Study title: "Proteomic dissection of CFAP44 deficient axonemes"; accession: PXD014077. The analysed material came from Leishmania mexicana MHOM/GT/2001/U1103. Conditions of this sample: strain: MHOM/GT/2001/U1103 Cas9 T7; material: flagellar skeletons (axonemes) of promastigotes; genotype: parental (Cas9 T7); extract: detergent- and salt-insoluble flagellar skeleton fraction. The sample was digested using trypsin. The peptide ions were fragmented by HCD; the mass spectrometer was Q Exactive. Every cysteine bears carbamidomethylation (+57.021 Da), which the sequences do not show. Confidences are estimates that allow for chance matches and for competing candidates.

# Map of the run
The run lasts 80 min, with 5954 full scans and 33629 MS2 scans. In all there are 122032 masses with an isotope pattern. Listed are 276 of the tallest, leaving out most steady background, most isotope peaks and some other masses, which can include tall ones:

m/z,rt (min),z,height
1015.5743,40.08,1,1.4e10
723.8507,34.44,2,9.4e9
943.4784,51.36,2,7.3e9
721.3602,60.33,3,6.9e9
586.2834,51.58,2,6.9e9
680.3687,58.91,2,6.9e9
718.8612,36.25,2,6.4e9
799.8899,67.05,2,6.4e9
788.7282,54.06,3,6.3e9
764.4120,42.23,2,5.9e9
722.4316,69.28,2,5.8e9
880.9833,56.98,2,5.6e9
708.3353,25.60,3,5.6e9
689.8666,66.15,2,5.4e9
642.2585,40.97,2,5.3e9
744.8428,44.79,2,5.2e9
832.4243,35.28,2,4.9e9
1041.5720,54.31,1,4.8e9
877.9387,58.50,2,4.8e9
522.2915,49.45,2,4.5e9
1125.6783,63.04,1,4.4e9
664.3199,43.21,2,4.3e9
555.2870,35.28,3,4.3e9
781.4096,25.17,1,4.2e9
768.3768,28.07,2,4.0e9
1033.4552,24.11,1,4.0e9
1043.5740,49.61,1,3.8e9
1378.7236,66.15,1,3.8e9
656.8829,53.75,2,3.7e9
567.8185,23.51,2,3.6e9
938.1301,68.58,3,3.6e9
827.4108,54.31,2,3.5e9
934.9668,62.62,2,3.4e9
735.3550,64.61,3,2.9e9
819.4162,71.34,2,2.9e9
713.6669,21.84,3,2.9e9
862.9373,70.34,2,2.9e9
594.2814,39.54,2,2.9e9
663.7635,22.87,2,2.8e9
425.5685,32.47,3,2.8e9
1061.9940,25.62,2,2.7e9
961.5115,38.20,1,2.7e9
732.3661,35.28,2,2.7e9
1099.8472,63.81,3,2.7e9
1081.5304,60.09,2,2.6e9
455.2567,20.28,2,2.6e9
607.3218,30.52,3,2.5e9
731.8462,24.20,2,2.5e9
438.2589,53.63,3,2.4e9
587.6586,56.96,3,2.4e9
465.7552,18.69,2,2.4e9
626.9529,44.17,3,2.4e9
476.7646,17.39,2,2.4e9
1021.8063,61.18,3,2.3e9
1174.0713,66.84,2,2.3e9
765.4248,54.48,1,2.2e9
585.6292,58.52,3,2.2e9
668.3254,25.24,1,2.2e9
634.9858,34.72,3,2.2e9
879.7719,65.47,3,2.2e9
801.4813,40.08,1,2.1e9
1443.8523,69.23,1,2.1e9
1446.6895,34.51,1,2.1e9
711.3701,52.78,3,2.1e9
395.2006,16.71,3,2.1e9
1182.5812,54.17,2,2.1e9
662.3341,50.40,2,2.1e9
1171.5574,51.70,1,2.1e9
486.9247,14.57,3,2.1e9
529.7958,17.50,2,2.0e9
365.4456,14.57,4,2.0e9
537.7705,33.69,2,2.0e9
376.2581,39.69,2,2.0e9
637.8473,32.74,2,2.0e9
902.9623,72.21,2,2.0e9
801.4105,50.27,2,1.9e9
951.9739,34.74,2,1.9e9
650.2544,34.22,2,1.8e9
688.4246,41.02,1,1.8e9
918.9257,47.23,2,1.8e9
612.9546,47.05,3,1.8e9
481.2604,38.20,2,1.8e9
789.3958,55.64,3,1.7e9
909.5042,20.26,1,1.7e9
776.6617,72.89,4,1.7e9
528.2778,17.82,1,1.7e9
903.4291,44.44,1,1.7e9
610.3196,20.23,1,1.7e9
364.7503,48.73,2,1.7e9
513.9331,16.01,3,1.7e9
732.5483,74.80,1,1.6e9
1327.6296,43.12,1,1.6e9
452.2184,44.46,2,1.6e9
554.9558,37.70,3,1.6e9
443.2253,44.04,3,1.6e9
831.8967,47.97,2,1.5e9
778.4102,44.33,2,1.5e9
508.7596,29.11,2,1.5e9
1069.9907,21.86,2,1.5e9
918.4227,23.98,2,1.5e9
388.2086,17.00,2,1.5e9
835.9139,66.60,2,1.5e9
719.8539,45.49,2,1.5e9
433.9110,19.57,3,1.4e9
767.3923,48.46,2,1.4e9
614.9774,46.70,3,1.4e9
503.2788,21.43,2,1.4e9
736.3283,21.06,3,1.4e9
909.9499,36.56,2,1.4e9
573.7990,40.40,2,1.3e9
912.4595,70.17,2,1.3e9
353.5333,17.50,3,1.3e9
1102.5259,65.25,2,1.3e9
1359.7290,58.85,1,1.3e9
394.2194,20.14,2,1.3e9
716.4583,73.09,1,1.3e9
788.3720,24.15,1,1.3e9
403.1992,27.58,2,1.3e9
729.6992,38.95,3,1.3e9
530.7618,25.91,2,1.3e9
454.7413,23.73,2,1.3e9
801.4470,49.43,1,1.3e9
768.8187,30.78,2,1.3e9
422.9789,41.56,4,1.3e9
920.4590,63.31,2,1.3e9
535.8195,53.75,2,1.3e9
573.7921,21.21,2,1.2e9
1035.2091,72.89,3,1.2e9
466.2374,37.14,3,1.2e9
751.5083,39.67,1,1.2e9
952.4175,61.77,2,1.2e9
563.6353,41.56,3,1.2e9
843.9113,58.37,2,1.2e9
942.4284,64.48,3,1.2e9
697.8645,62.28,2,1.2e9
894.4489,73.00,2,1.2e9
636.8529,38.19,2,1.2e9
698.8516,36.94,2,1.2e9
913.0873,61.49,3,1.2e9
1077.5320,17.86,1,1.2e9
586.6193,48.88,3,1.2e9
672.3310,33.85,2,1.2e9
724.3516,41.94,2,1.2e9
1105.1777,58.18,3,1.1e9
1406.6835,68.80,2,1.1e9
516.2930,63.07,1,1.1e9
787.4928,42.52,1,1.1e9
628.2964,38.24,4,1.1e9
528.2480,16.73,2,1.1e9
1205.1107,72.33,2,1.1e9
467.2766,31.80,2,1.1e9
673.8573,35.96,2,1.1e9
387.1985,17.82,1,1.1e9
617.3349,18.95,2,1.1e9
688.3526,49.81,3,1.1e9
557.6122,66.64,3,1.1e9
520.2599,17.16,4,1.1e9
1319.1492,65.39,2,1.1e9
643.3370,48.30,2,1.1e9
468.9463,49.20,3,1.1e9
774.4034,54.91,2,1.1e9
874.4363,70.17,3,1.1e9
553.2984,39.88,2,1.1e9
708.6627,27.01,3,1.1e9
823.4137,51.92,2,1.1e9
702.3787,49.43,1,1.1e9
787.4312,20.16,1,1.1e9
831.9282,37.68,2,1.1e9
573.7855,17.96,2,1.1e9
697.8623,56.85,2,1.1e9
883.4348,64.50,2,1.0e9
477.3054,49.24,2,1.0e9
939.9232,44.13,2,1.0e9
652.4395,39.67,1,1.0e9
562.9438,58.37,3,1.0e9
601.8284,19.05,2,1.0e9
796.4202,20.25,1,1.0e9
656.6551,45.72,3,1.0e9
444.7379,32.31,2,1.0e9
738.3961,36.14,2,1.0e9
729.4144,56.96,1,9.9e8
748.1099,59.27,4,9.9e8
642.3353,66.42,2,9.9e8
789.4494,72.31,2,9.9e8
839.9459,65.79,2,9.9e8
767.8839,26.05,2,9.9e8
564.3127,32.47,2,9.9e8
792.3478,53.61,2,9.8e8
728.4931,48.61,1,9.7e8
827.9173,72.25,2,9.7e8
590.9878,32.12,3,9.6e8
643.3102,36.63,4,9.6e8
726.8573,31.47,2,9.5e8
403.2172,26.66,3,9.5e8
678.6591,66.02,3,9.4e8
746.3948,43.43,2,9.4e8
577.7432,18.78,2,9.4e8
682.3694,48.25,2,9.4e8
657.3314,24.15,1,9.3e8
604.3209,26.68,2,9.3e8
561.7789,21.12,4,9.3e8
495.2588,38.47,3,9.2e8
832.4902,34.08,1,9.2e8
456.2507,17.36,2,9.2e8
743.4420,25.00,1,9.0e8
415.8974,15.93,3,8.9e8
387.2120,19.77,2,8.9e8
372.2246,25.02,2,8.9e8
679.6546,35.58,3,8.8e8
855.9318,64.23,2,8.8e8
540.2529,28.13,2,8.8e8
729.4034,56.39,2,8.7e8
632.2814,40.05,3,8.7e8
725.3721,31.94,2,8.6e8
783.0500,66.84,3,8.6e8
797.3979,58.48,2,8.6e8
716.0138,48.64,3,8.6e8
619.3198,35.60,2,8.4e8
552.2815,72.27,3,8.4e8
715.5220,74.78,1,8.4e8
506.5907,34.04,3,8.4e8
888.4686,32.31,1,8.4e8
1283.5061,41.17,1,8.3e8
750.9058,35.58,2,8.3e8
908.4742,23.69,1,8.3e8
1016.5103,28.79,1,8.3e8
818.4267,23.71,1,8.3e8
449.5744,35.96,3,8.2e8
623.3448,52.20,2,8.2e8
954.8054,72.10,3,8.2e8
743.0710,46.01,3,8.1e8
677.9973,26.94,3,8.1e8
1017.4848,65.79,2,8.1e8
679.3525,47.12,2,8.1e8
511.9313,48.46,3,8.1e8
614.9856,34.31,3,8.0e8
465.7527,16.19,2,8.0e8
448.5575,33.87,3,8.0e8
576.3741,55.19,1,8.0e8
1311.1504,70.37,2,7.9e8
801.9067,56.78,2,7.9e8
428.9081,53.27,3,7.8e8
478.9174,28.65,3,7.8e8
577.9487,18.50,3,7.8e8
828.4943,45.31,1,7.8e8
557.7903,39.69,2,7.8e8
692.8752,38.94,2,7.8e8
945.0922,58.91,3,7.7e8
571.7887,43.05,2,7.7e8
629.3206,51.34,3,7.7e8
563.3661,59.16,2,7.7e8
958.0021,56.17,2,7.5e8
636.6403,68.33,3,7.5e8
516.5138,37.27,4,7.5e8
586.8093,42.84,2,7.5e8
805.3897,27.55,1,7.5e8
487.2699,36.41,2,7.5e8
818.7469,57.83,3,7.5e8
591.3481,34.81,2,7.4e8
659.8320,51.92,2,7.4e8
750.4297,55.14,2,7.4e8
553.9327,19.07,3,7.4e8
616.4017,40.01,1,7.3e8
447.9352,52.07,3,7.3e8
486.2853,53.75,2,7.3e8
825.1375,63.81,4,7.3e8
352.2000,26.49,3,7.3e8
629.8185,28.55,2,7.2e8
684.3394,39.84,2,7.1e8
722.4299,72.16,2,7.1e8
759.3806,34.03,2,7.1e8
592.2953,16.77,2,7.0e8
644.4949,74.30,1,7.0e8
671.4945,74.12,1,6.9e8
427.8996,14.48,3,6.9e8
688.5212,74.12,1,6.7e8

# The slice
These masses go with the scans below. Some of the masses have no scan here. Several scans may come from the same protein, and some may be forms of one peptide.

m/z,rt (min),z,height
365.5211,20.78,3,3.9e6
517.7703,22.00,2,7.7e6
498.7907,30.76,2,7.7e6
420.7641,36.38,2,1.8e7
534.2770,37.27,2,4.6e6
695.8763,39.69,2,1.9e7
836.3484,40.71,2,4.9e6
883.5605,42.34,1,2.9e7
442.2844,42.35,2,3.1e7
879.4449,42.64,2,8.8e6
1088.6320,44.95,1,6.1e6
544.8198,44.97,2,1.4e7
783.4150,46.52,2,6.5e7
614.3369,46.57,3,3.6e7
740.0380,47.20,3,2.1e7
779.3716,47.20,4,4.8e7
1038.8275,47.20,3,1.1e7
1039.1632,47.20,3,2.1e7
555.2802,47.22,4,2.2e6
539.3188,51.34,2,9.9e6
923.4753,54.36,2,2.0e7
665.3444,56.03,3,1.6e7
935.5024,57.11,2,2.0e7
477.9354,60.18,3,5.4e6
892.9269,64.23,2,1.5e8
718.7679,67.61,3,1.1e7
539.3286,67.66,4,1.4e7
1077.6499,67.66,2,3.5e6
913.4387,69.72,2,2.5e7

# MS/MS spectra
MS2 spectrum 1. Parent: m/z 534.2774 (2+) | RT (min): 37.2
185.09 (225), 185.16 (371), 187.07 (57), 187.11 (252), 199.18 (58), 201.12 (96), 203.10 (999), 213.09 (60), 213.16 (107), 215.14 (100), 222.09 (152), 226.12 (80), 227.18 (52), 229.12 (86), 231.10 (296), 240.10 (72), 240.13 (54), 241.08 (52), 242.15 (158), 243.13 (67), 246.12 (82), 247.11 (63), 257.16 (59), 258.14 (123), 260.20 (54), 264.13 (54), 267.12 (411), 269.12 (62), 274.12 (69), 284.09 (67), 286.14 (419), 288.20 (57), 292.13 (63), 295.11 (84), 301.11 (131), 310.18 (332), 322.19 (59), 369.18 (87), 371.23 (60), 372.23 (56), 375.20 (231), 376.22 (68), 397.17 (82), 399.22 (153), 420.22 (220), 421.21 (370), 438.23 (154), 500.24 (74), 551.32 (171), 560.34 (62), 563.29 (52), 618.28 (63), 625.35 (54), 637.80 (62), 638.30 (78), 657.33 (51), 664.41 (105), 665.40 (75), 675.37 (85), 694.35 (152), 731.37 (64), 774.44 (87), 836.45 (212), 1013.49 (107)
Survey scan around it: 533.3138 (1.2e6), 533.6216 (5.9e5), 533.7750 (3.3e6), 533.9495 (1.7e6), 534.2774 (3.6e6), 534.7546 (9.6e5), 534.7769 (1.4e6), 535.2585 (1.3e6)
Top hit: TEGDLLQYK as its M+1 isotope
Confidence in the match: 99%
Peak assignments:
310.18 → y2 +YK
438.23 → y3 +Q
551.32 → y4 +L
664.41 → y5 +L
836.45 → y7 +GD
231.10 → b2 +TE
420.22 → y3-H2O
421.21 → y3-NH3
213.09 → b2-H2O
203.10 → a2
286.14 → int(GDL)
399.22 → int(GDLL)

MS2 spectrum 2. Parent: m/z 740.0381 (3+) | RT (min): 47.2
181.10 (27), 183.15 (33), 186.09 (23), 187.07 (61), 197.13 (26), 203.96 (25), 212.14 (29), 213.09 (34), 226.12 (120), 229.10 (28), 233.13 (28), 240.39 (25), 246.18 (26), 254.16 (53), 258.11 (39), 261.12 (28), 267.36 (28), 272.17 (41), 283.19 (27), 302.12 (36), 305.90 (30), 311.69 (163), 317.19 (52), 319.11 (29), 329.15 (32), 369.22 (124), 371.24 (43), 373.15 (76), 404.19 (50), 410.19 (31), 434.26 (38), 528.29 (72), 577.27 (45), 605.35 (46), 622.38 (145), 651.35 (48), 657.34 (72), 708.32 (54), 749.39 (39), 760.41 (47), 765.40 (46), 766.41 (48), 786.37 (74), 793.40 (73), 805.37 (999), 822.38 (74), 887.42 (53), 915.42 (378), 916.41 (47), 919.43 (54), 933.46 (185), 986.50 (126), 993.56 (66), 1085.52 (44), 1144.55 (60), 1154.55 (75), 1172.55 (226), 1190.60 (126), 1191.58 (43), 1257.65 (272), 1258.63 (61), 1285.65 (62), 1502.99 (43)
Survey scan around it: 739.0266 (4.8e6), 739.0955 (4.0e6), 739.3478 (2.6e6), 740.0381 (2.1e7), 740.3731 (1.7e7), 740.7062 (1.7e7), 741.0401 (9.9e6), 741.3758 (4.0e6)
Top hit: SRGQVEEELGSIKPMMEAAR
Confidence in the match: 99%
Peak assignments:
317.19 → y3 +AAR
577.27 → y5 +ME
708.32 → y6 +M
805.37 → y7 +P
933.46 → y8 +K
1190.60 → y11 +GSI
528.29 → b5
657.34 → b6 +E
786.37 → b7 +E
915.42 → b8 +E
1085.52 → b10 +LG
1172.55 → b11 +S
1285.65 → b12 +I
1154.55 → b11-H2O
887.42 → a8
1144.55 → a11
1257.65 → a12
186.09 → int(GQ)
229.10 → int(PM)

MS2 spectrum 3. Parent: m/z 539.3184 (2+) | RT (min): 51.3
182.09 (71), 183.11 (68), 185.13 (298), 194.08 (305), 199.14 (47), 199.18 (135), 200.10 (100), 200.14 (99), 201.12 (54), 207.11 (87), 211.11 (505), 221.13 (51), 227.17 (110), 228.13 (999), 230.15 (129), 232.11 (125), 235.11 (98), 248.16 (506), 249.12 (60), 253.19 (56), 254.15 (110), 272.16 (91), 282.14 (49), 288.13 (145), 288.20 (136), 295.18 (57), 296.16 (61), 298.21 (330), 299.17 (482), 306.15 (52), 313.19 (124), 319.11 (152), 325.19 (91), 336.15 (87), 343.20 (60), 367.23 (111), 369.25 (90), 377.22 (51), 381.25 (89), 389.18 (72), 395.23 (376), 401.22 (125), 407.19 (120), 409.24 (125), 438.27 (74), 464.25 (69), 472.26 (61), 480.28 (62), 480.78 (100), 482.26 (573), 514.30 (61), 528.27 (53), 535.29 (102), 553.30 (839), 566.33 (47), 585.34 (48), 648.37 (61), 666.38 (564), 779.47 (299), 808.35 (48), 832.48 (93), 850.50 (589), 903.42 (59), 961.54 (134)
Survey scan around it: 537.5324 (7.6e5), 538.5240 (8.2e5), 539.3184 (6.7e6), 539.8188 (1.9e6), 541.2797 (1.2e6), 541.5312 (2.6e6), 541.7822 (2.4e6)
Top hit: VQALIASFTK
Confidence in the match: 99%
Peak assignments:
248.16 → y2 +TK
395.23 → y3 +F
482.26 → y4 +S
553.30 → y5 +A
666.38 → y6 +I
779.47 → y7 +L
850.50 → y8 +A
228.13 → b2 +VQ
299.17 → b3 +A
230.15 → y2-H2O
377.22 → y3-H2O
464.25 → y4-H2O
535.29 → y5-H2O
648.37 → y6-H2O
832.48 → y8-H2O
961.54 → y9-NH3
480.78 → y9-H2O^2
211.11 → b2-NH3
282.14 → b3-NH3
200.14 → a2
185.13 → int(AL)
199.18 → int(LI-CO)
200.10 → int(QA)
207.11 → int(SF-CO)
221.13 → int(FT-CO)
227.17 → int(LI)
235.11 → int(SF)
249.12 → int(FT)
254.15 → int(IAS-H2O)
272.16 → int(IAS)
288.13 → int(ASF-H2O)
298.21 → int(ALI)
306.15 → int(ASF)
313.19 → int(QAL)
336.15 → int(SFT)
369.25 → int(ALIA)
407.19 → int(ASFT)

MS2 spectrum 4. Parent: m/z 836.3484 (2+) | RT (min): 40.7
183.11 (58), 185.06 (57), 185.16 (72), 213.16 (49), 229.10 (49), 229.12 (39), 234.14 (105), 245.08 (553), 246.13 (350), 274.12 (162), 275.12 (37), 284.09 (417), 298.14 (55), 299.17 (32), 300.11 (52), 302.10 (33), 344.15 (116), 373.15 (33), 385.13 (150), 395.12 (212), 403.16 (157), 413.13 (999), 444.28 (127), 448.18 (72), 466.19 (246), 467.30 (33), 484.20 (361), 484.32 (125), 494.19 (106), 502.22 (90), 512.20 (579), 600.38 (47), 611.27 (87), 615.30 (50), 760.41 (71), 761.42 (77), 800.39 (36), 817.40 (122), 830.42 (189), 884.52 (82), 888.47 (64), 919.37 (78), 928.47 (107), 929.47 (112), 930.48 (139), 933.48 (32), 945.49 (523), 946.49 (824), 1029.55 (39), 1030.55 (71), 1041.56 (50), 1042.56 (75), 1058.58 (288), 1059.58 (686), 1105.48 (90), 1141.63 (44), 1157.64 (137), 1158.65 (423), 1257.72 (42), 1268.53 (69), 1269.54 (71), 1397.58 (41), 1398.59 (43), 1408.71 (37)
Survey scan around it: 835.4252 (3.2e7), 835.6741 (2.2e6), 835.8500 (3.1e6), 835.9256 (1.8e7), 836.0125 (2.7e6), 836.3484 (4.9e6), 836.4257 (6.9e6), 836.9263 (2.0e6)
Top hit: unidentified

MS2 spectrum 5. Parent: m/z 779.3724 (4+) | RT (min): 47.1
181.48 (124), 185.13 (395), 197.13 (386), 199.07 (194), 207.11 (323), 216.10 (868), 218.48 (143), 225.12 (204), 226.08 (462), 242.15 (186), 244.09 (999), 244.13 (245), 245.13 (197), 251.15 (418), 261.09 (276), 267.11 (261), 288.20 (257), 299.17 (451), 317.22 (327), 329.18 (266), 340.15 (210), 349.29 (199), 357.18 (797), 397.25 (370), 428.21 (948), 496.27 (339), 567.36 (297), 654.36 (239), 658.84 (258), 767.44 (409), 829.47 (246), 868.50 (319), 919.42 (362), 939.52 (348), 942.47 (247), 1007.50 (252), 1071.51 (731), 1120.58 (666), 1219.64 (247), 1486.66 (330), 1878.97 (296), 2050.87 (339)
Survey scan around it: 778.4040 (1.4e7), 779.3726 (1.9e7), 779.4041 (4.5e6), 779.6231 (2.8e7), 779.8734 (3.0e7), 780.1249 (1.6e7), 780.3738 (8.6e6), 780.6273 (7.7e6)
Top hit: ALNEIQSSMEESQEQRDEAATLQEHLK
Confidence in the match: 90%
Peak assignments:
397.25 → y3 +HLK
654.36 → y5 +QE
767.44 → y6 +L
939.52 → y8 +AT
185.13 → b2 +AL
299.17 → b3 +N
428.21 → b4 +E
329.18 → int(IQS)
357.18 → int(LNE)

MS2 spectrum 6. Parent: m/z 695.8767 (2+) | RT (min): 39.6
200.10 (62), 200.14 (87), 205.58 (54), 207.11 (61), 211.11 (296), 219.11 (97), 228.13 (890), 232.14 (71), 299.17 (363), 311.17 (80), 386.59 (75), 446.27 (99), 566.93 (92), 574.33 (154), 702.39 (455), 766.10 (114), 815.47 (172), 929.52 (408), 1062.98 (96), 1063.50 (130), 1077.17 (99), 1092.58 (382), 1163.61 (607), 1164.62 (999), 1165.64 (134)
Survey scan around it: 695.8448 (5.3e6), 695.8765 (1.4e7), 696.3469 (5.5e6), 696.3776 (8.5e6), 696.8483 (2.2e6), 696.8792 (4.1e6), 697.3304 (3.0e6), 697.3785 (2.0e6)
Top hit: VQAYNIQQSLAR
Confidence in the match: 99%
Peak assignments:
446.27 → y4
574.33 → y5 +Q
702.39 → y6 +Q
815.47 → y7 +I
929.52 → y8 +N
1092.58 → y9 +Y
1163.61 → y10 +A
228.13 → b2 +VQ
299.17 → b3 +A
211.11 → b2-NH3
200.14 → a2
200.10 → int(QA)

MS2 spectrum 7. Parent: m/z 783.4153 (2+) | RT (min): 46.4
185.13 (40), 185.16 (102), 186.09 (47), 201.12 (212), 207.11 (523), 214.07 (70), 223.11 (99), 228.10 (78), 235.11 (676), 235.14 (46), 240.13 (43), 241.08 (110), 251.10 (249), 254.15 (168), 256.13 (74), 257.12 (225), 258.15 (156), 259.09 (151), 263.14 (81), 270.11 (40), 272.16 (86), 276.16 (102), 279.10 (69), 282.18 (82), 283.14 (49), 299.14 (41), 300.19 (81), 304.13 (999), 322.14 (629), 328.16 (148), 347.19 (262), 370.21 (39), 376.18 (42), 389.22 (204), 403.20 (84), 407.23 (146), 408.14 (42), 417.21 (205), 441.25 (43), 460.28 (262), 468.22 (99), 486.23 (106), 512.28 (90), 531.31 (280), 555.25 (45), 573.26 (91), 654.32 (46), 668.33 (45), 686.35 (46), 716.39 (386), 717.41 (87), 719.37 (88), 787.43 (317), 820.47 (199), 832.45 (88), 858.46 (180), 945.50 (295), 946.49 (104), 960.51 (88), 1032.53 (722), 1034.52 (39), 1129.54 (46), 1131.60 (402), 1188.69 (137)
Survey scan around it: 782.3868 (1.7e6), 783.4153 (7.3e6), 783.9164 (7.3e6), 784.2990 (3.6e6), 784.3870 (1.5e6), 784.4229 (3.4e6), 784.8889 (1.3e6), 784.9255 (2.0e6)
Top hit: YASIVSSAAGQALAEK
Confidence in the match: 99%
Peak assignments:
276.16 → y2 +EK
347.19 → y3 +A
460.28 → y4 +L
531.31 → y5 +A
716.39 → y7 +GQ
787.43 → y8 +A
858.46 → y9 +A
945.50 → y10 +S
1032.53 → y11 +S
1131.60 → y12 +V
235.11 → b2 +YA
322.14 → b3 +S
258.15 → y2-H2O
304.13 → b3-H2O
417.21 → b4-H2O
207.11 → a2
185.13 → int(AL)
186.09 → int(GQ)
201.12 → int(SI)
254.15 → int(ASI-H2O)
257.12 → int(AGQ)
272.16 → int(ASI)
282.18 → int(SIV-H2O)
300.19 → int(SIV)
328.16 → int(AAGQ)
370.21 → int(GQAL)

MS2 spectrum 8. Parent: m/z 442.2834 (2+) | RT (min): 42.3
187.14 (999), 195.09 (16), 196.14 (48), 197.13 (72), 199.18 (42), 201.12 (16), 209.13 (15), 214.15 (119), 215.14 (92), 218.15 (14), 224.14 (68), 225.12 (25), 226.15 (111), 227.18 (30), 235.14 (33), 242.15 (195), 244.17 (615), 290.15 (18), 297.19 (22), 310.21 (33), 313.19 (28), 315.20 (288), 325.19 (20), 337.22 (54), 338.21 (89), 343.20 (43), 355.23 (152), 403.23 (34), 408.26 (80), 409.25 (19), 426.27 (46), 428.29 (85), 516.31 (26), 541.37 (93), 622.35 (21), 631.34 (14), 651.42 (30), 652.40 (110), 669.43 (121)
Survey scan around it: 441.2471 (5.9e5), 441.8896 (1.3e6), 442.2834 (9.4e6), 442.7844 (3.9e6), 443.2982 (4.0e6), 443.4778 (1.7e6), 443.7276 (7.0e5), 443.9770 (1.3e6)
Top hit: TLQLIAPK
Confidence in the match: 99%
Peak assignments:
244.17 → y2 +PK
315.20 → y3 +A
428.29 → y4 +I
541.37 → y5 +L
669.43 → y6 +Q
215.14 → b2 +TL
343.20 → b3 +Q
226.15 → y2-H2O
297.19 → y3-H2O
652.40 → y6-NH3
197.13 → b2-H2O
325.19 → b3-H2O
187.14 → a2
199.18 → int(LI-CO)
214.15 → int(LQ-CO)
227.18 → int(LI)
242.15 → int(LQ)
355.23 → int(LQL)
426.27 → int(QLIA)

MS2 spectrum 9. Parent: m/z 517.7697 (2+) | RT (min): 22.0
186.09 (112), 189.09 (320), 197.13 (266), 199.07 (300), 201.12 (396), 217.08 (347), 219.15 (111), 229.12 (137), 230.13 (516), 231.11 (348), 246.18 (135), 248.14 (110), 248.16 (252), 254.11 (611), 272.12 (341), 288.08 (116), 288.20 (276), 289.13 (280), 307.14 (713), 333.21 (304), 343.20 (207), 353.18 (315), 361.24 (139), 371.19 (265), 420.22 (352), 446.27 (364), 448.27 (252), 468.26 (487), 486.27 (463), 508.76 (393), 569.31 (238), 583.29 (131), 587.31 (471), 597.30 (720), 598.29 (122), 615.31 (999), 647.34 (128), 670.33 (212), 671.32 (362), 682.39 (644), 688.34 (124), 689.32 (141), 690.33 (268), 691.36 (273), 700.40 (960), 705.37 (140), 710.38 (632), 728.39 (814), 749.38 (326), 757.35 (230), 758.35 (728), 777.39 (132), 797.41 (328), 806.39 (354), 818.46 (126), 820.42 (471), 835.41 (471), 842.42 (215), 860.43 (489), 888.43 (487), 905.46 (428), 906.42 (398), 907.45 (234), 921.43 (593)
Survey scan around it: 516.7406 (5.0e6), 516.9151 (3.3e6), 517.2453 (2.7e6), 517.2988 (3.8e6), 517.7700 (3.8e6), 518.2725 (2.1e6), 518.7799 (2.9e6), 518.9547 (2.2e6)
Top hit: ESLRELCK
Confidence in the match: 99%
Peak assignments:
307.14 → y2 +CK
420.22 → y3 +L
705.37 → y5 +RE
818.46 → y6 +L
217.08 → b2 +ES
486.27 → b4 +LR
615.31 → b5 +E
728.39 → b6 +L
888.43 → b7 +C
289.13 → y2-H2O
688.34 → y5-NH3
199.07 → b2-H2O
468.26 → b4-H2O
597.30 → b5-H2O
710.38 → b6-H2O
189.09 → a2
587.31 → a5
700.40 → a6
860.43 → a7
508.76 → p-H2O^2

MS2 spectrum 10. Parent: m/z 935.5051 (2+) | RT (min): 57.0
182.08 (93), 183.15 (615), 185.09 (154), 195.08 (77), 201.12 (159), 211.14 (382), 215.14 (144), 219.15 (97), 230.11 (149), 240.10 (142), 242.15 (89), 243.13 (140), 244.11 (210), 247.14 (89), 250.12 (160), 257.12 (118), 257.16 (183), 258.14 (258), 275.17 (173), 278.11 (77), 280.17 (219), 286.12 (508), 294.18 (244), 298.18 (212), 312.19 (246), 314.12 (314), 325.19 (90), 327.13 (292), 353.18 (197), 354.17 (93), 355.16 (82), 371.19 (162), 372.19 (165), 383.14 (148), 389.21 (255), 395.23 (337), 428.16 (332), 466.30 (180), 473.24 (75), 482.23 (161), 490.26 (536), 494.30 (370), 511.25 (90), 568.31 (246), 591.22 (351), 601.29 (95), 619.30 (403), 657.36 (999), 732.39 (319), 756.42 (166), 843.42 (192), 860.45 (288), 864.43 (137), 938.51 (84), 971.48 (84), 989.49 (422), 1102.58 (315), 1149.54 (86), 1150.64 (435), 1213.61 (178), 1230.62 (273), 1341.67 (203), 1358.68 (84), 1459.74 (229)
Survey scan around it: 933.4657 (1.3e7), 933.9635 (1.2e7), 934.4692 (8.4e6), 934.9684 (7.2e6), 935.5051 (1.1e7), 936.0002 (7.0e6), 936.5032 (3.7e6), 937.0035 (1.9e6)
Top hit: ISPLTQQLEQLETNQK
Confidence in the match: 99%
Peak assignments:
275.17 → y2 +QK
389.21 → y3 +N
490.26 → y4 +T
619.30 → y5 +E
732.39 → y6 +L
860.45 → y7 +Q
989.49 → y8 +E
1102.58 → y9 +L
1230.62 → y10 +Q
1358.68 → y11 +Q
1459.74 → y12 +T
201.12 → b2 +IS
298.18 → b3 +P
257.16 → y2-H2O
258.14 → y2-NH3
372.19 → y3-NH3
473.24 → y4-NH3
601.29 → y5-H2O
843.42 → y7-NH3
971.48 → y8-H2O
1213.61 → y10-NH3
1341.67 → y11-NH3
280.17 → b3-H2O
494.30 → b5-H2O
294.18 → int(PLT-H2O)
312.19 → int(PLT)
353.18 → int(QLE-H2O)
371.19 → int(QLE)
568.31 → int(PLTQQ)

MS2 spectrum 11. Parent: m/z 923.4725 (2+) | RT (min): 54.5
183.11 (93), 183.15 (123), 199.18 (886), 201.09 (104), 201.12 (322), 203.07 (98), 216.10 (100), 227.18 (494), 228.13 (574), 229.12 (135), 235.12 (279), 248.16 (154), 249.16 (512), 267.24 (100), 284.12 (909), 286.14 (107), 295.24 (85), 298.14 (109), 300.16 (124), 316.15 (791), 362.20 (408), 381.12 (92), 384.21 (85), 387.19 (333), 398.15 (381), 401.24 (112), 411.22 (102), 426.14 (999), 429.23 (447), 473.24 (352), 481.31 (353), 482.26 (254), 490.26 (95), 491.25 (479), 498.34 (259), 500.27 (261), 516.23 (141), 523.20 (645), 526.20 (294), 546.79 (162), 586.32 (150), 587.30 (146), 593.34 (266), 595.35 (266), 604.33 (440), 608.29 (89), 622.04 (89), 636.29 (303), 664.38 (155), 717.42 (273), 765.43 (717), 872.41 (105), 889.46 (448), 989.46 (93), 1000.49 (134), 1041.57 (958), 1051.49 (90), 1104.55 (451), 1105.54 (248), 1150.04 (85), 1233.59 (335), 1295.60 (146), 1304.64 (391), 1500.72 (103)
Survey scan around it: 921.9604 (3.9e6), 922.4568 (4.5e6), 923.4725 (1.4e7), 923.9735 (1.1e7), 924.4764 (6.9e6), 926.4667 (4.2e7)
Top hit: LLSDLAESQGDLLENTK
Confidence in the match: 99%
Peak assignments:
248.16 → y2 +TK
362.20 → y3 +N
491.25 → y4 +E
604.33 → y5 +L
717.42 → y6 +L
889.46 → y8 +GD
1104.55 → y10 +SQ
1233.59 → y11 +E
1304.64 → y12 +A
227.18 → b2 +LL
429.23 → b4 +SD
473.24 → y4-H2O
586.32 → y5-H2O
587.30 → y5-NH3
1000.49 → y9-NH3
411.22 → b4-H2O
199.18 → a2
401.24 → a4
286.14 → int(GDL)
298.14 → int(LSD-H2O)
300.16 → int(DLA)
316.15 → int(LSD)
387.19 → int(SDLA)

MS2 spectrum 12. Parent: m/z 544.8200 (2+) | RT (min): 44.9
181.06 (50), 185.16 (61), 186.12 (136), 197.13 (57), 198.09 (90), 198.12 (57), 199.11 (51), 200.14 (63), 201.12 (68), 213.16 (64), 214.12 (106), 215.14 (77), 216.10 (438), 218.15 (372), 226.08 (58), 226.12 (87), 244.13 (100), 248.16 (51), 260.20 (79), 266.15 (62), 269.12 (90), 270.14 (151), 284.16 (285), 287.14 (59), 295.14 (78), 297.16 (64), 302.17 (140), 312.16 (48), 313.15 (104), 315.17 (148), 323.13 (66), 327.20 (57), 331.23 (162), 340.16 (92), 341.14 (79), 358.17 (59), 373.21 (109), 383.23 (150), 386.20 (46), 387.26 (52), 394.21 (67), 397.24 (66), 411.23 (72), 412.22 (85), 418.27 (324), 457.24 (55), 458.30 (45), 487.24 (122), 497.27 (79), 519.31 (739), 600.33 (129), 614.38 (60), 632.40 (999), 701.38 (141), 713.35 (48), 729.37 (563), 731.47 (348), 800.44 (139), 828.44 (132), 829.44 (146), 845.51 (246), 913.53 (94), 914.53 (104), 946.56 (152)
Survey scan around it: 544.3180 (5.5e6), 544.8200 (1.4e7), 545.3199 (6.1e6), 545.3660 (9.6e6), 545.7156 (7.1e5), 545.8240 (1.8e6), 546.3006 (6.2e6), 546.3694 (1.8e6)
Top hit: AATNVLTSLAK
Confidence in the match: 99%
Peak assignments:
218.15 → y2 +AK
331.23 → y3 +L
418.27 → y4 +S
519.31 → y5 +T
632.40 → y6 +L
731.47 → y7 +V
845.51 → y8 +N
946.56 → y9 +T
244.13 → b3 +AAT
358.17 → b4 +N
457.24 → b5 +V
200.14 → y2-H2O
201.12 → y2-NH3
614.38 → y6-H2O
226.12 → b3-H2O
340.16 → b4-H2O
341.14 → b4-NH3
185.16 → int(VL-CO)
186.12 → int(NV-CO)
197.13 → int(LT-H2O)
198.09 → int(TN-H2O)
213.16 → int(VL)
214.12 → int(NV)
215.14 → int(LT)
216.10 → int(TN)
269.12 → int(ATN-H2O)
284.16 → int(LTS-H2O)
287.14 → int(ATN)
297.16 → int(TNV-H2O)
302.17 → int(LTS)
315.17 → int(TNV)
327.20 → int(NVL)
373.21 → int(TSLA)
386.20 → int(ATNV)

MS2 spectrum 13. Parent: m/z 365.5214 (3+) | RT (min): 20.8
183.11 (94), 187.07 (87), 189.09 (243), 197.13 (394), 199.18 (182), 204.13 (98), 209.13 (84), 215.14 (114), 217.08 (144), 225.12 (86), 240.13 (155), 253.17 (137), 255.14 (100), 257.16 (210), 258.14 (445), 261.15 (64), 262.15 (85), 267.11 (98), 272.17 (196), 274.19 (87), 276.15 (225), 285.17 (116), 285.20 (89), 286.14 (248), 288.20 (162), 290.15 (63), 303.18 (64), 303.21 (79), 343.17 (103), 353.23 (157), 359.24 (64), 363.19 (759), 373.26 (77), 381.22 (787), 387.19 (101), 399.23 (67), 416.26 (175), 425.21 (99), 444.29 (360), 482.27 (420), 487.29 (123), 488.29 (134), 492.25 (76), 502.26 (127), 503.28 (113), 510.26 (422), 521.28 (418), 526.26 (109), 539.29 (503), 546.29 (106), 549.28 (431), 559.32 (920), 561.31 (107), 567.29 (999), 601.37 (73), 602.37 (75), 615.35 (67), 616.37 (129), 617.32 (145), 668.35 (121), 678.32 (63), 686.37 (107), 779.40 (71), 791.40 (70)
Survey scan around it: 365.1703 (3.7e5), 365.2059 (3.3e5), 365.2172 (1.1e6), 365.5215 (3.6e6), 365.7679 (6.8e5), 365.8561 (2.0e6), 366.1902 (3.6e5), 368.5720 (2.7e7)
Top hit: ELREGFSEK
Confidence in the match: 99%
Peak assignments:
276.15 → y2 +EK
363.19 → y3 +S
399.23 → b3 +ELR
258.14 → y2-H2O
492.25 → y4-H2O
678.32 → y6-H2O
225.12 → b2-H2O
381.22 → b3-H2O
215.14 → a2

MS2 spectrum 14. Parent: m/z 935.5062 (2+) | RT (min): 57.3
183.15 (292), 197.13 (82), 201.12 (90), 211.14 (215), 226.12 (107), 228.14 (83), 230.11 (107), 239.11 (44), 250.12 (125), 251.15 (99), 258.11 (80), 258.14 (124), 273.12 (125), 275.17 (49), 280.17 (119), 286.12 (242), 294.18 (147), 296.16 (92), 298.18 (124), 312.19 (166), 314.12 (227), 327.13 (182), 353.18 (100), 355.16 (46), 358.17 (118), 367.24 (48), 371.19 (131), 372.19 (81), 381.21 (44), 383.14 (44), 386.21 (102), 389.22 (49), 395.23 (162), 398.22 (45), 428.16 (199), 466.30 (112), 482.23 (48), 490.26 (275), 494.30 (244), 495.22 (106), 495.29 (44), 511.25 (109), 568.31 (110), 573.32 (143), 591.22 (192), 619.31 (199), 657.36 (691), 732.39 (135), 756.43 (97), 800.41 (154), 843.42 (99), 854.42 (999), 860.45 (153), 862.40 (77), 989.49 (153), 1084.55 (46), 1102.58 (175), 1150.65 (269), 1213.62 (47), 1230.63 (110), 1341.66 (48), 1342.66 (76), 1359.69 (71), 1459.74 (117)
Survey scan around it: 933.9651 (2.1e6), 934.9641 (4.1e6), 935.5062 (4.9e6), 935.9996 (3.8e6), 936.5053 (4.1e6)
The same precursor as scan 10 and at about the same time. Recurring here: that scan's y4, y5, y6, y7, y8, y9, y10 and y12.
Top hit: ISPLTQQLEQLETNQK
Confidence in the match: 90%
Peak assignments:
275.17 → y2 +QK
389.22 → y3 +N
490.26 → y4 +T
619.31 → y5 +E
732.39 → y6 +L
860.45 → y7 +Q
989.49 → y8 +E
1102.58 → y9 +L
1230.63 → y10 +Q
1459.74 → y12 +TQ
201.12 → b2 +IS
298.18 → b3 +P
258.14 → y2-NH3
372.19 → y3-NH3
843.42 → y7-NH3
1084.55 → y9-H2O
1213.62 → y10-NH3
1341.66 → y11-NH3
280.17 → b3-H2O
494.30 → b5-H2O
294.18 → int(PLT-H2O)
312.19 → int(PLT)
353.18 → int(QLE-H2O)
358.17 → int(TQQ)
371.19 → int(QLE)
568.31 → int(PLTQQ)
1342.66 → y11-NH3+i

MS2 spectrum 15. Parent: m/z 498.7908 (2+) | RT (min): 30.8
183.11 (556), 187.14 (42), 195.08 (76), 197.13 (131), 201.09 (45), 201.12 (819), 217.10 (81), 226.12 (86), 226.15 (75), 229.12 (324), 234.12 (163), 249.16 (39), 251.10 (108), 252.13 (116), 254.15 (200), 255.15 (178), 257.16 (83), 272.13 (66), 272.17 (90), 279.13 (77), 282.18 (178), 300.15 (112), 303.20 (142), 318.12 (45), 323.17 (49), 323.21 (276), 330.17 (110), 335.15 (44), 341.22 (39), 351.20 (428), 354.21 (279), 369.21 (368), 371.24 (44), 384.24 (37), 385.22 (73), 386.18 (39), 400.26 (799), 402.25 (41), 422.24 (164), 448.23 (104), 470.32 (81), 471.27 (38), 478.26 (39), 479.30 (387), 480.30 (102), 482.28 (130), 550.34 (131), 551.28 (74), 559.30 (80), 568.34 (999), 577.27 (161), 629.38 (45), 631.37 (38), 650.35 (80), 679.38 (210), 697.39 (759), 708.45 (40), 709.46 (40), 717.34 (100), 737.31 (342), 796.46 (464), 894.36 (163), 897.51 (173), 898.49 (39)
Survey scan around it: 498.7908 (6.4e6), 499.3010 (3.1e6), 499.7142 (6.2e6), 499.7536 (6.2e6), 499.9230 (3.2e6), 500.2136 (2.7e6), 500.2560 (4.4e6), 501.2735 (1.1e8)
Top hit: VTVEAPPGVK
Confidence in the match: 99%
Peak assignments:
303.20 → y3 +GVK
400.26 → y4 +P
249.16 → y5^2 +P
568.34 → y6 +A
697.39 → y7 +E
796.46 → y8 +V
897.51 → y9 +T
201.12 → b2 +VT
679.38 → y7-H2O
183.11 → b2-H2O
282.18 → b3-H2O
201.09 → int(EA)
229.12 → int(VE)
252.13 → int(PPG)
254.15 → int(PGV)
300.15 → int(VEA)
323.17 → int(APPG)
330.17 → int(TVE)
351.20 → int(PPGV)

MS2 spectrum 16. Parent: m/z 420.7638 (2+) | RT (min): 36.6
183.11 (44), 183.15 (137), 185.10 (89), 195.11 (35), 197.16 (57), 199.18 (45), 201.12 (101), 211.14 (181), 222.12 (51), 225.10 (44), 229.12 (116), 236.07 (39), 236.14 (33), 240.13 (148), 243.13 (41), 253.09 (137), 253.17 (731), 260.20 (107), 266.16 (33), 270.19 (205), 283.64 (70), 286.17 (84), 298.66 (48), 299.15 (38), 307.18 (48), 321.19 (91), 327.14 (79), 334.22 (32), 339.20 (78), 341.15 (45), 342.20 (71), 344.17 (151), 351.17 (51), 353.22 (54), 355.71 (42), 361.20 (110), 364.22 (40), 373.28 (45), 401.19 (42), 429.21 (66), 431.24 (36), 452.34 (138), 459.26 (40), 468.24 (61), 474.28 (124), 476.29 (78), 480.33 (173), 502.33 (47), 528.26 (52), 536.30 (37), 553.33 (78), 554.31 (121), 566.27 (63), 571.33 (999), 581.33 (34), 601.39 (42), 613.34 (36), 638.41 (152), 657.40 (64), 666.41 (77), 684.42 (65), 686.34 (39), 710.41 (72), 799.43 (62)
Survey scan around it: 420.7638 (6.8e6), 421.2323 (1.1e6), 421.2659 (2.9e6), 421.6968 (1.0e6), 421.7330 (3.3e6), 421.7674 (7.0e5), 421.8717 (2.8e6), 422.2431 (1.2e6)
Top hit: [Gln->pyro-Glu]-QKVELLK
Confidence in the match: 90%
Peak assignments:
260.20 → y2 +LK
373.28 → y3 +L
502.33 → y4 +E
601.39 → y5 +V
240.13 → b2 +[Gln->pyro-Glu]-QK
339.20 → b3 +V
468.24 → b4 +E
581.33 → b5 +L
222.12 → b2-H2O
321.19 → b3-H2O

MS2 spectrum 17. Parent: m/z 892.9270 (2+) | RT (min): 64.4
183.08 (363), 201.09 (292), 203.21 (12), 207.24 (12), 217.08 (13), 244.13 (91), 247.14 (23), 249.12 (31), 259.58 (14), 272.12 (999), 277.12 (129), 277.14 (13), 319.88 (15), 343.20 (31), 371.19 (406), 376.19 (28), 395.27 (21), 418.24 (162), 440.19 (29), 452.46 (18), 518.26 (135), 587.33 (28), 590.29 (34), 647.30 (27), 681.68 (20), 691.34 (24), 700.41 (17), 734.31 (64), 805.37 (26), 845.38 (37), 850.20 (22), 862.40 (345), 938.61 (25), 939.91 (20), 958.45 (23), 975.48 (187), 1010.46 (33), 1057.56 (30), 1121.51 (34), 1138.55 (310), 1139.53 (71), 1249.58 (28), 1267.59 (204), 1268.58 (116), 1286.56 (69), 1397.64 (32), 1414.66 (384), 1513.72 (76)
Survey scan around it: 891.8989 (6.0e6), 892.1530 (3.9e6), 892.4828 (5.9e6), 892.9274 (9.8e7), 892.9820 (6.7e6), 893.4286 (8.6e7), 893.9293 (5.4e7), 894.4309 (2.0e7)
Top hit: [Acetyl]-SAAVFEYLGNTGDRDK
Confidence in the match: 99%
Peak assignments:
418.24 → y3 +RDK
590.29 → y5 +GD
691.34 → y6 +T
805.37 → y7 +N
862.40 → y8 +G
975.48 → y9 +L
1138.55 → y10 +Y
1267.59 → y11 +E
1414.66 → y12 +F
1513.72 → y13 +V
201.09 → b2 +[Acetyl]-SA
272.12 → b3 +A
371.19 → b4 +V
518.26 → b5 +F
647.30 → b6 +E
845.38 → y8-NH3
958.45 → y9-NH3
1121.51 → y10-NH3
1249.58 → y11-H2O
1397.64 → y12-NH3
183.08 → b2-H2O
244.13 → a3
343.20 → a4
247.14 → int(VF)
249.12 → int(FE-CO)
277.12 → int(FE)
376.19 → int(VFE)

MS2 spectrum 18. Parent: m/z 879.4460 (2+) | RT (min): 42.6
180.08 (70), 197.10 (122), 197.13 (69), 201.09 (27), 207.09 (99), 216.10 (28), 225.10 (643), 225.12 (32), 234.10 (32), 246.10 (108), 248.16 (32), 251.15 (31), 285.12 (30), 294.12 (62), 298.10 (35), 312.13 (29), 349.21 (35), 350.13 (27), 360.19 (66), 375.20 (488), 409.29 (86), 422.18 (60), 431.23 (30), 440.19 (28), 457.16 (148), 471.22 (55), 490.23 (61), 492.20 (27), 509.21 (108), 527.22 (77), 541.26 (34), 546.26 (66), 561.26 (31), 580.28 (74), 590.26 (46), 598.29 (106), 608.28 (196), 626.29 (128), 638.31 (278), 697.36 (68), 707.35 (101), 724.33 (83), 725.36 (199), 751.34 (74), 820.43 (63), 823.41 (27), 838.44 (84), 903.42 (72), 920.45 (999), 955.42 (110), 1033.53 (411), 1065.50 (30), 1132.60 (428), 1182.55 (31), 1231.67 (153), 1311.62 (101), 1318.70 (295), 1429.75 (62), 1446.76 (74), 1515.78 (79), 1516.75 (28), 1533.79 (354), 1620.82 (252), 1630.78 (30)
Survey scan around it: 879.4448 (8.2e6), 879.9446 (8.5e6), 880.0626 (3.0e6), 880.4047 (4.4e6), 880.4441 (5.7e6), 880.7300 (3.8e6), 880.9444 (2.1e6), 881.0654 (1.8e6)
Top hit: HSSQSVVIPVYADAER
Confidence in the match: 99%
Peak assignments:
375.20 → y3 +AER
490.23 → y4 +D
561.26 → y5 +A
724.33 → y6 +Y
920.45 → y8 +PV
1033.53 → y9 +I
1132.60 → y10 +V
1231.67 → y11 +V
1318.70 → y12 +S
1446.76 → y13 +Q
1533.79 → y14 +S
1620.82 → y15 +S
225.10 → b2 +HS
312.13 → b3 +S
440.19 → b4 +Q
527.22 → b5 +S
626.29 → b6 +V
725.36 → b7 +V
838.44 → b8 +I
903.42 → y8-NH3
1515.78 → y14-H2O
207.09 → b2-H2O
294.12 → b3-H2O
422.18 → b4-H2O
509.21 → b5-H2O
608.28 → b6-H2O
707.35 → b7-H2O
820.43 → b8-H2O
197.10 → a2
598.29 → a6
697.36 → a7
197.13 → int(PV)
201.09 → int(AE)
216.10 → int(SQ)
350.13 → int(YAD)
360.19 → int(PVY)
431.23 → int(PVYA)
546.26 → int(PVYAD)

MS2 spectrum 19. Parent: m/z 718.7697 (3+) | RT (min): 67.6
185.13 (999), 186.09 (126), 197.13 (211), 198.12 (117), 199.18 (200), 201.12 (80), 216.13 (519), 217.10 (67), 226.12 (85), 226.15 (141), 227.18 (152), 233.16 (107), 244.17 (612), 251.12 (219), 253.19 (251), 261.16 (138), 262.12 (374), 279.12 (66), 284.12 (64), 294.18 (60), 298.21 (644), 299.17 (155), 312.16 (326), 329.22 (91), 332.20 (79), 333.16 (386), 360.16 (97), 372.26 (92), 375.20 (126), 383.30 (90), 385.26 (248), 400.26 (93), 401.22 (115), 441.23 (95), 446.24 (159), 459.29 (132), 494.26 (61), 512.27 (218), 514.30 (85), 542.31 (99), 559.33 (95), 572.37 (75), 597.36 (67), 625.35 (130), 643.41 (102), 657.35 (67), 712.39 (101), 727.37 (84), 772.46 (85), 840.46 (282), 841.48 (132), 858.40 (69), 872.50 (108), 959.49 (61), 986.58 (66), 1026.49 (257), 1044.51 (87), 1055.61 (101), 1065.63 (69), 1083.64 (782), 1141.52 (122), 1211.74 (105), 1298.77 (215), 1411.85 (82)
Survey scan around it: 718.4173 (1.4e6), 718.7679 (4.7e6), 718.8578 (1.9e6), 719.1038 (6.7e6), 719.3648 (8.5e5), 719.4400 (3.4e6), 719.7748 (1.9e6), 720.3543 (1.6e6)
Top hit: LALLFNALSKPTLEALSKPK
Confidence in the match: 99%
Peak assignments:
244.17 → y2 +PK
372.26 → y3 +K
459.29 → y4 +S
572.37 → y5 +L
643.41 → y6 +A
772.46 → y7 +E
986.58 → y9 +TL
1083.64 → y10 +P
1211.74 → y11 +K
1298.77 → y12 +S
1411.85 → y13 +L
872.50 → y16^2 +FNA
185.13 → b2 +LA
298.21 → b3 +L
226.15 → y2-H2O
1065.63 → y10-H2O
299.17 → int(NAL)
329.22 → int(LSK)
333.16 → int(FNA)
375.20 → int(LFN)
400.26 → int(ALSK)
441.23 → int(PTLE)
446.24 → int(LFNA)
512.27 → int(PTLEA)
625.35 → int(PTLEAL)

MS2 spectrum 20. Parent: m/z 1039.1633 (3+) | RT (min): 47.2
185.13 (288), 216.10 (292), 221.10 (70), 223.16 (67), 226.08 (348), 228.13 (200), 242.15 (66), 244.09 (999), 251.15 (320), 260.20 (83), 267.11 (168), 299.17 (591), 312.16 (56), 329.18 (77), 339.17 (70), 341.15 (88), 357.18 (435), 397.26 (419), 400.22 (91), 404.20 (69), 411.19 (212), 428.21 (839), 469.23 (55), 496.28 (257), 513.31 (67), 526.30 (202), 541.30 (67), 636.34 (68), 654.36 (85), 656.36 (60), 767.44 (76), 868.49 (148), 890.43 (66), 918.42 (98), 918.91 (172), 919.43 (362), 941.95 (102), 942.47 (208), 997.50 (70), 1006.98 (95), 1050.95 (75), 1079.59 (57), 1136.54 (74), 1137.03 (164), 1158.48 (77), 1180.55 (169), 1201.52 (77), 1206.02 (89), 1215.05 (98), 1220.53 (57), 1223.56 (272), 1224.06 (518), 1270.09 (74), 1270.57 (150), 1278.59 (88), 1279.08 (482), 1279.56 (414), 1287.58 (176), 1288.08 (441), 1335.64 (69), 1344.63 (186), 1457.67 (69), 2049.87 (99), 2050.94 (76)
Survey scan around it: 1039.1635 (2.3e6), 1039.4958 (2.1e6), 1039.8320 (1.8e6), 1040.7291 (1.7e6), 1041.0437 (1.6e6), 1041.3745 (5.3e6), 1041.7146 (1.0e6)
Top hit: ALNEIQSSMEESQEQ[Deamidated]RDEAATLQEHLK
Confidence in the match: 45%
Other candidates: ALNEIQSSMEESQ[Deamidated]EQRDEAATLQEHLK (40%)
Too few site-determining ions to place the modification firmly.
Peak assignments, taking the likeliest candidate:
260.20 → y2 +LK
397.26 → y3 +H
526.30 → y4 +E
654.36 → y5 +Q
767.44 → y6 +L
868.49 → y7 +T
942.47 → y16^2
1006.98 → y17^2 +E
1137.03 → y19^2 +ME
1180.55 → y20^2 +S
1224.06 → y21^2 +S
1288.08 → y22^2 +Q
1344.63 → y23^2 +I
185.13 → b2 +AL
299.17 → b3 +N
428.21 → b4 +E
541.30 → b5 +I
636.34 → y5-H2O
890.43 → y15-NH3^2
1215.05 → y21-H2O^2
1279.08 → y22-H2O^2
1279.56 → y22-NH3^2
1335.64 → y23-H2O^2
1457.67 → y25-NH3^2
411.19 → b4-NH3
400.22 → a4
513.31 → a5
216.10 → int(QS)
223.16 → int(HL-CO)
226.08 → int(NE-H2O)
228.13 → int(LN)
242.15 → int(IQ)
244.09 → int(NE)
251.15 → int(HL)
267.11 → int(EH)
329.18 → int(IQS)
339.17 → int(LNE-H2O)
357.18 → int(LNE)

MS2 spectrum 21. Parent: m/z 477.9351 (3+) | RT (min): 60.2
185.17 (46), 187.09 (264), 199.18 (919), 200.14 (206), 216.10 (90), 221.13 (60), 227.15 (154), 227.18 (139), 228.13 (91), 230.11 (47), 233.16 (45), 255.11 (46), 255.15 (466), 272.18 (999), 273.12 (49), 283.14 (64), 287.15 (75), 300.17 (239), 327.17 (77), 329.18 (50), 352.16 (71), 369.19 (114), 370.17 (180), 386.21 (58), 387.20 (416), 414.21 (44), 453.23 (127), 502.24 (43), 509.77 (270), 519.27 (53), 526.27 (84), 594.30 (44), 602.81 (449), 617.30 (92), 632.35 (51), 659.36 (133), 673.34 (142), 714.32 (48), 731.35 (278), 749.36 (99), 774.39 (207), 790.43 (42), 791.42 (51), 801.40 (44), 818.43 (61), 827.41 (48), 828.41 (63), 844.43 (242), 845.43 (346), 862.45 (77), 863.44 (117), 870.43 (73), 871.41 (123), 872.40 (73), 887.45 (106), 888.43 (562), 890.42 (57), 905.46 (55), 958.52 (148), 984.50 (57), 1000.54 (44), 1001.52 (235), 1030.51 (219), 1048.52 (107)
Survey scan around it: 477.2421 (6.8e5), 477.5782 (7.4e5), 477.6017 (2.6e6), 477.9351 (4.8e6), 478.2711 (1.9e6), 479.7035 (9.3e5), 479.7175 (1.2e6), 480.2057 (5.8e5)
Top hit: LLWINTFRPDR as its M+1 isotope
Confidence in the match: 99%
Peak assignments:
387.20 → y3 +PDR
791.42 → y6 +TFR
905.46 → y7 +N
453.23 → y7^2
509.77 → y8^2 +I
602.81 → y9^2 +W
659.36 → y10^2 +L
227.18 → b2 +LL
273.12 → y2-NH3
369.19 → y3-H2O
370.17 → y3-NH3
526.27 → y4-NH3
673.34 → y5-NH3
774.39 → y6-NH3
887.45 → y7-H2O
888.43 → y7-NH3
1000.54 → y8-H2O
1001.52 → y8-NH3
594.30 → y9-NH3^2
199.18 → a2
216.10 → int(NT)
228.13 → int(IN)
272.18 → int(LW-CO)
300.17 → int(LW)
329.18 → int(INT)
414.21 → int(WIN)
519.27 → int(NTFR)

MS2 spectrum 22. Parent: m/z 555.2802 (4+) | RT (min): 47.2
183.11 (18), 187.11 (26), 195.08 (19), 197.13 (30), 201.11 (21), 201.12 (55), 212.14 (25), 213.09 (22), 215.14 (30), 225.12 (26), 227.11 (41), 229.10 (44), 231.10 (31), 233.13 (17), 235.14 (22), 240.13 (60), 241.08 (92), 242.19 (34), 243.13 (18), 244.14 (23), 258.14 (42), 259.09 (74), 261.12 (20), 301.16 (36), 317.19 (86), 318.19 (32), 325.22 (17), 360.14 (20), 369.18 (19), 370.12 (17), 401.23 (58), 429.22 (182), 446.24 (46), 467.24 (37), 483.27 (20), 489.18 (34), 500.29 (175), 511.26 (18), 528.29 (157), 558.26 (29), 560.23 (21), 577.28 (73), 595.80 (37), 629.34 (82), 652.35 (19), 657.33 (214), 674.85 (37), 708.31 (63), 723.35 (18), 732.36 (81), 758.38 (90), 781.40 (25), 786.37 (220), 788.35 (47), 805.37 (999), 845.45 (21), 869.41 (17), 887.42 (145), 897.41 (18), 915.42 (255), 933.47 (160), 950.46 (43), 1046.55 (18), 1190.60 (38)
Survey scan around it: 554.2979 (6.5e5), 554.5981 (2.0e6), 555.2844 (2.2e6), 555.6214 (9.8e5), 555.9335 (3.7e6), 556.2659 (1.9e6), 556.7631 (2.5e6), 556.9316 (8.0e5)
The same neutral mass as scan 2, at another charge and at about the same time. Recurring here: scan 2's b7, b8, y3, y5, y6, y7, y8 and y11.
Top hit: SRGQVEEELGSIKPMMEAAR
Confidence in the match: 99%
Peak assignments:
317.19 → y3 +AAR
446.24 → y4 +E
577.28 → y5 +M
708.31 → y6 +M
805.37 → y7 +P
933.47 → y8 +K
467.24 → y8^2
1046.55 → y9 +I
1190.60 → y11 +GS
595.80 → y11^2
652.35 → y12^2 +L
244.14 → b2 +SR
301.16 → b3 +G
429.22 → b4 +Q
528.29 → b5 +V
657.33 → b6 +E
786.37 → b7 +E
915.42 → b8 +E
788.35 → y7-NH3
950.46 → y17-H2O^2
227.11 → b2-NH3
511.26 → b5-NH3
897.41 → b8-H2O
401.23 → a4
500.29 → a5
629.34 → a6
758.38 → a7
887.42 → a8
183.11 → int(SI-H2O)
201.11 → int(PM-CO)
201.12 → int(SI)
215.14 → int(EL-CO)
225.12 → int(EL-H2O)
229.10 → int(PM)
231.10 → int(EE-CO)
240.13 → int(LGS-H2O)
241.08 → int(EE-H2O)
242.19 → int(IK)
243.13 → int(EL)
258.14 → int(LGS)
259.09 → int(EE)
360.14 → int(PMM)
489.18 → int(PMME)

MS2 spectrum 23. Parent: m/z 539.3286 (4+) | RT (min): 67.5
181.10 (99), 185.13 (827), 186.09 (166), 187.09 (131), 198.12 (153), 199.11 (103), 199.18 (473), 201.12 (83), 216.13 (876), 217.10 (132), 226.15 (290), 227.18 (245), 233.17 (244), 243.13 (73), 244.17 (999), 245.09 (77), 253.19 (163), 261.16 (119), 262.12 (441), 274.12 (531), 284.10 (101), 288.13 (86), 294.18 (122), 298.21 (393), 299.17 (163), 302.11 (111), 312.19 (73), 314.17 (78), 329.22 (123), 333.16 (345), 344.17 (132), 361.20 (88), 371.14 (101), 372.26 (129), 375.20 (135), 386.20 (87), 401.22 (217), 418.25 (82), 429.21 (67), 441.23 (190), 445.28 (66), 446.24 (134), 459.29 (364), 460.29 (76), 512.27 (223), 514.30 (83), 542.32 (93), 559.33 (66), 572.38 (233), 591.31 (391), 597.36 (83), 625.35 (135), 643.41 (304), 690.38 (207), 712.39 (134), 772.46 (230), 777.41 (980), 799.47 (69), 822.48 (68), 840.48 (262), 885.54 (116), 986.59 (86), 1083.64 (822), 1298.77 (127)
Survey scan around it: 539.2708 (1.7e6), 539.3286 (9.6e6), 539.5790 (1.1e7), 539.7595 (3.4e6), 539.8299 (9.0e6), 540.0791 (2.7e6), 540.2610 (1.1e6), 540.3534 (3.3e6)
The same neutral mass as scan 19, in a different charge state and at about the same time. Shared peaks include that scan's y3, y4, y5, y6, y7, y9, y10 and y12.
Top hit: LALLFNALSKPTLEALSKPK
Confidence in the match: 99%
Peak assignments:
244.17 → y2 +PK
372.26 → y3 +K
459.29 → y4 +S
572.38 → y5 +L
643.41 → y6 +A
772.46 → y7 +E
885.54 → y8 +L
986.59 → y9 +T
1083.64 → y10 +P
542.32 → y10^2
1298.77 → y12 +SK
185.13 → b2 +LA
298.21 → b3 +L
226.15 → y2-H2O
597.36 → y11-H2O^2
294.18 → int(PTL-H2O)
299.17 → int(NAL)
312.19 → int(PTL)
314.17 → int(LEA)
329.22 → int(LSK)
333.16 → int(FNA)
375.20 → int(LFN)
386.20 → int(NALS)
441.23 → int(PTLE)
445.28 → int(ALLF)
446.24 → int(LFNA)
512.27 → int(PTLEA)
625.35 → int(PTLEAL)

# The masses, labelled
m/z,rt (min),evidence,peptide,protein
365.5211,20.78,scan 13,ELREGFSEK,Cytoplasmic dynein 2 heavy chain 1 (E9AZ75)
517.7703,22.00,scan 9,ESLRELCK,Cytoplasmic dynein 2 heavy chain 1 (E9AZ75)
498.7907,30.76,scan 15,VTVEAPPGVK,Cytoplasmic dynein 2 heavy chain 1 (E9AZ75)
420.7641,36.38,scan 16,[Gln->pyro-Glu]-QKVELLK,Cytoplasmic dynein 2 heavy chain 1 (E9AZ75)
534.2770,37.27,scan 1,TEGDLLQYK as its M+1 isotope,Cytoplasmic dynein 2 heavy chain 1 (E9AZ75)
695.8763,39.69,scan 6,VQAYNIQQSLAR,Cytoplasmic dynein 2 heavy chain 1 (E9AZ75)
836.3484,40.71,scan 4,not assigned,-
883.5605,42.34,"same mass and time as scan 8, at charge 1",TLQLIAPK,Gim5A protein (E9B6P8)
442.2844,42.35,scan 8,TLQLIAPK,Gim5A protein (E9B6P8)
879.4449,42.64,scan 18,HSSQSVVIPVYADAER,Cytoplasmic dynein 2 heavy chain 1 (E9AZ75)
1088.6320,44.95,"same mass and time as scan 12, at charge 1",AATNVLTSLAK,Cytoplasmic dynein 2 heavy chain 1 (E9AZ75)
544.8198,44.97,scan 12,AATNVLTSLAK,Cytoplasmic dynein 2 heavy chain 1 (E9AZ75)
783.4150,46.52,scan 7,YASIVSSAAGQALAEK,Cytoplasmic dynein 2 heavy chain 1 (E9AZ75)
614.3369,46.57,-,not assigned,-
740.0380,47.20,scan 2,SRGQVEEELGSIKPMMEAAR,Cytoplasmic dynein 2 heavy chain 1 (E9AZ75)
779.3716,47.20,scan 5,ALNEIQSSMEESQEQRDEAATLQEHLK,Cytoplasmic dynein 2 heavy chain 1 (E9AZ75)
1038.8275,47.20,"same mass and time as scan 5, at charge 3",ALNEIQSSMEESQEQRDEAATLQEHLK,Cytoplasmic dynein 2 heavy chain 1 (E9AZ75)
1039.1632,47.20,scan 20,ALNEIQSSMEESQEQ[Deamidated]RDEAATLQEHLK (site uncertain),Cytoplasmic dynein 2 heavy chain 1 (E9AZ75)
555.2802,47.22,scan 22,SRGQVEEELGSIKPMMEAAR,Cytoplasmic dynein 2 heavy chain 1 (E9AZ75)
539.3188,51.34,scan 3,VQALIASFTK,Cytoplasmic dynein 2 heavy chain 1 (E9AZ75)
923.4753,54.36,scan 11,LLSDLAESQGDLLENTK,Cytoplasmic dynein 2 heavy chain 1 (E9AZ75)
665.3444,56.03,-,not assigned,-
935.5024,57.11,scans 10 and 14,ISPLTQQLEQLETNQK,Cytoplasmic dynein 2 heavy chain 1 (E9AZ75)
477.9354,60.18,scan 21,LLWINTFRPDR as its M+1 isotope,Cytoplasmic dynein 2 heavy chain 1 (E9AZ75)
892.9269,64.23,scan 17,[Acetyl]-SAAVFEYLGNTGDRDK,Gim5A protein (E9B6P8)
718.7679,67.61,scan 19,LALLFNALSKPTLEALSKPK,Gim5A protein (E9B6P8)
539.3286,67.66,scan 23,LALLFNALSKPTLEALSKPK,Gim5A protein (E9B6P8)
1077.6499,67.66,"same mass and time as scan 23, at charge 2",LALLFNALSKPTLEALSKPK,Gim5A protein (E9B6P8)
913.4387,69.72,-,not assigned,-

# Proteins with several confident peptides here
- Scans 1, 2, 3, 5, 6, 7, 9, 10, 11, 12, 13, 14, 15, 16, 18, 20, 21 and 22: 15 peptides of Cytoplasmic dynein 2 heavy chain 1 (LMXM_27_1750, E9AZ75). These scans cover residues 3101-3127, 3136-3155, 3272-3287, 3309-3317, 3413-3421, 3587-3593, 3609-3625, 3635-3646, 3713-3722, 3788-3803, 3846-3856, 3999-4008, 4068-4078, 4181-4188 and 4423-4438 of its 4470 residues.
- Scans 8, 17, 19 and 23: 3 peptides of Gim5A protein (LMXM_34_3700, E9B6P8). These scans cover residues 2-17, 61-80 and 196-203 of its 225 residues.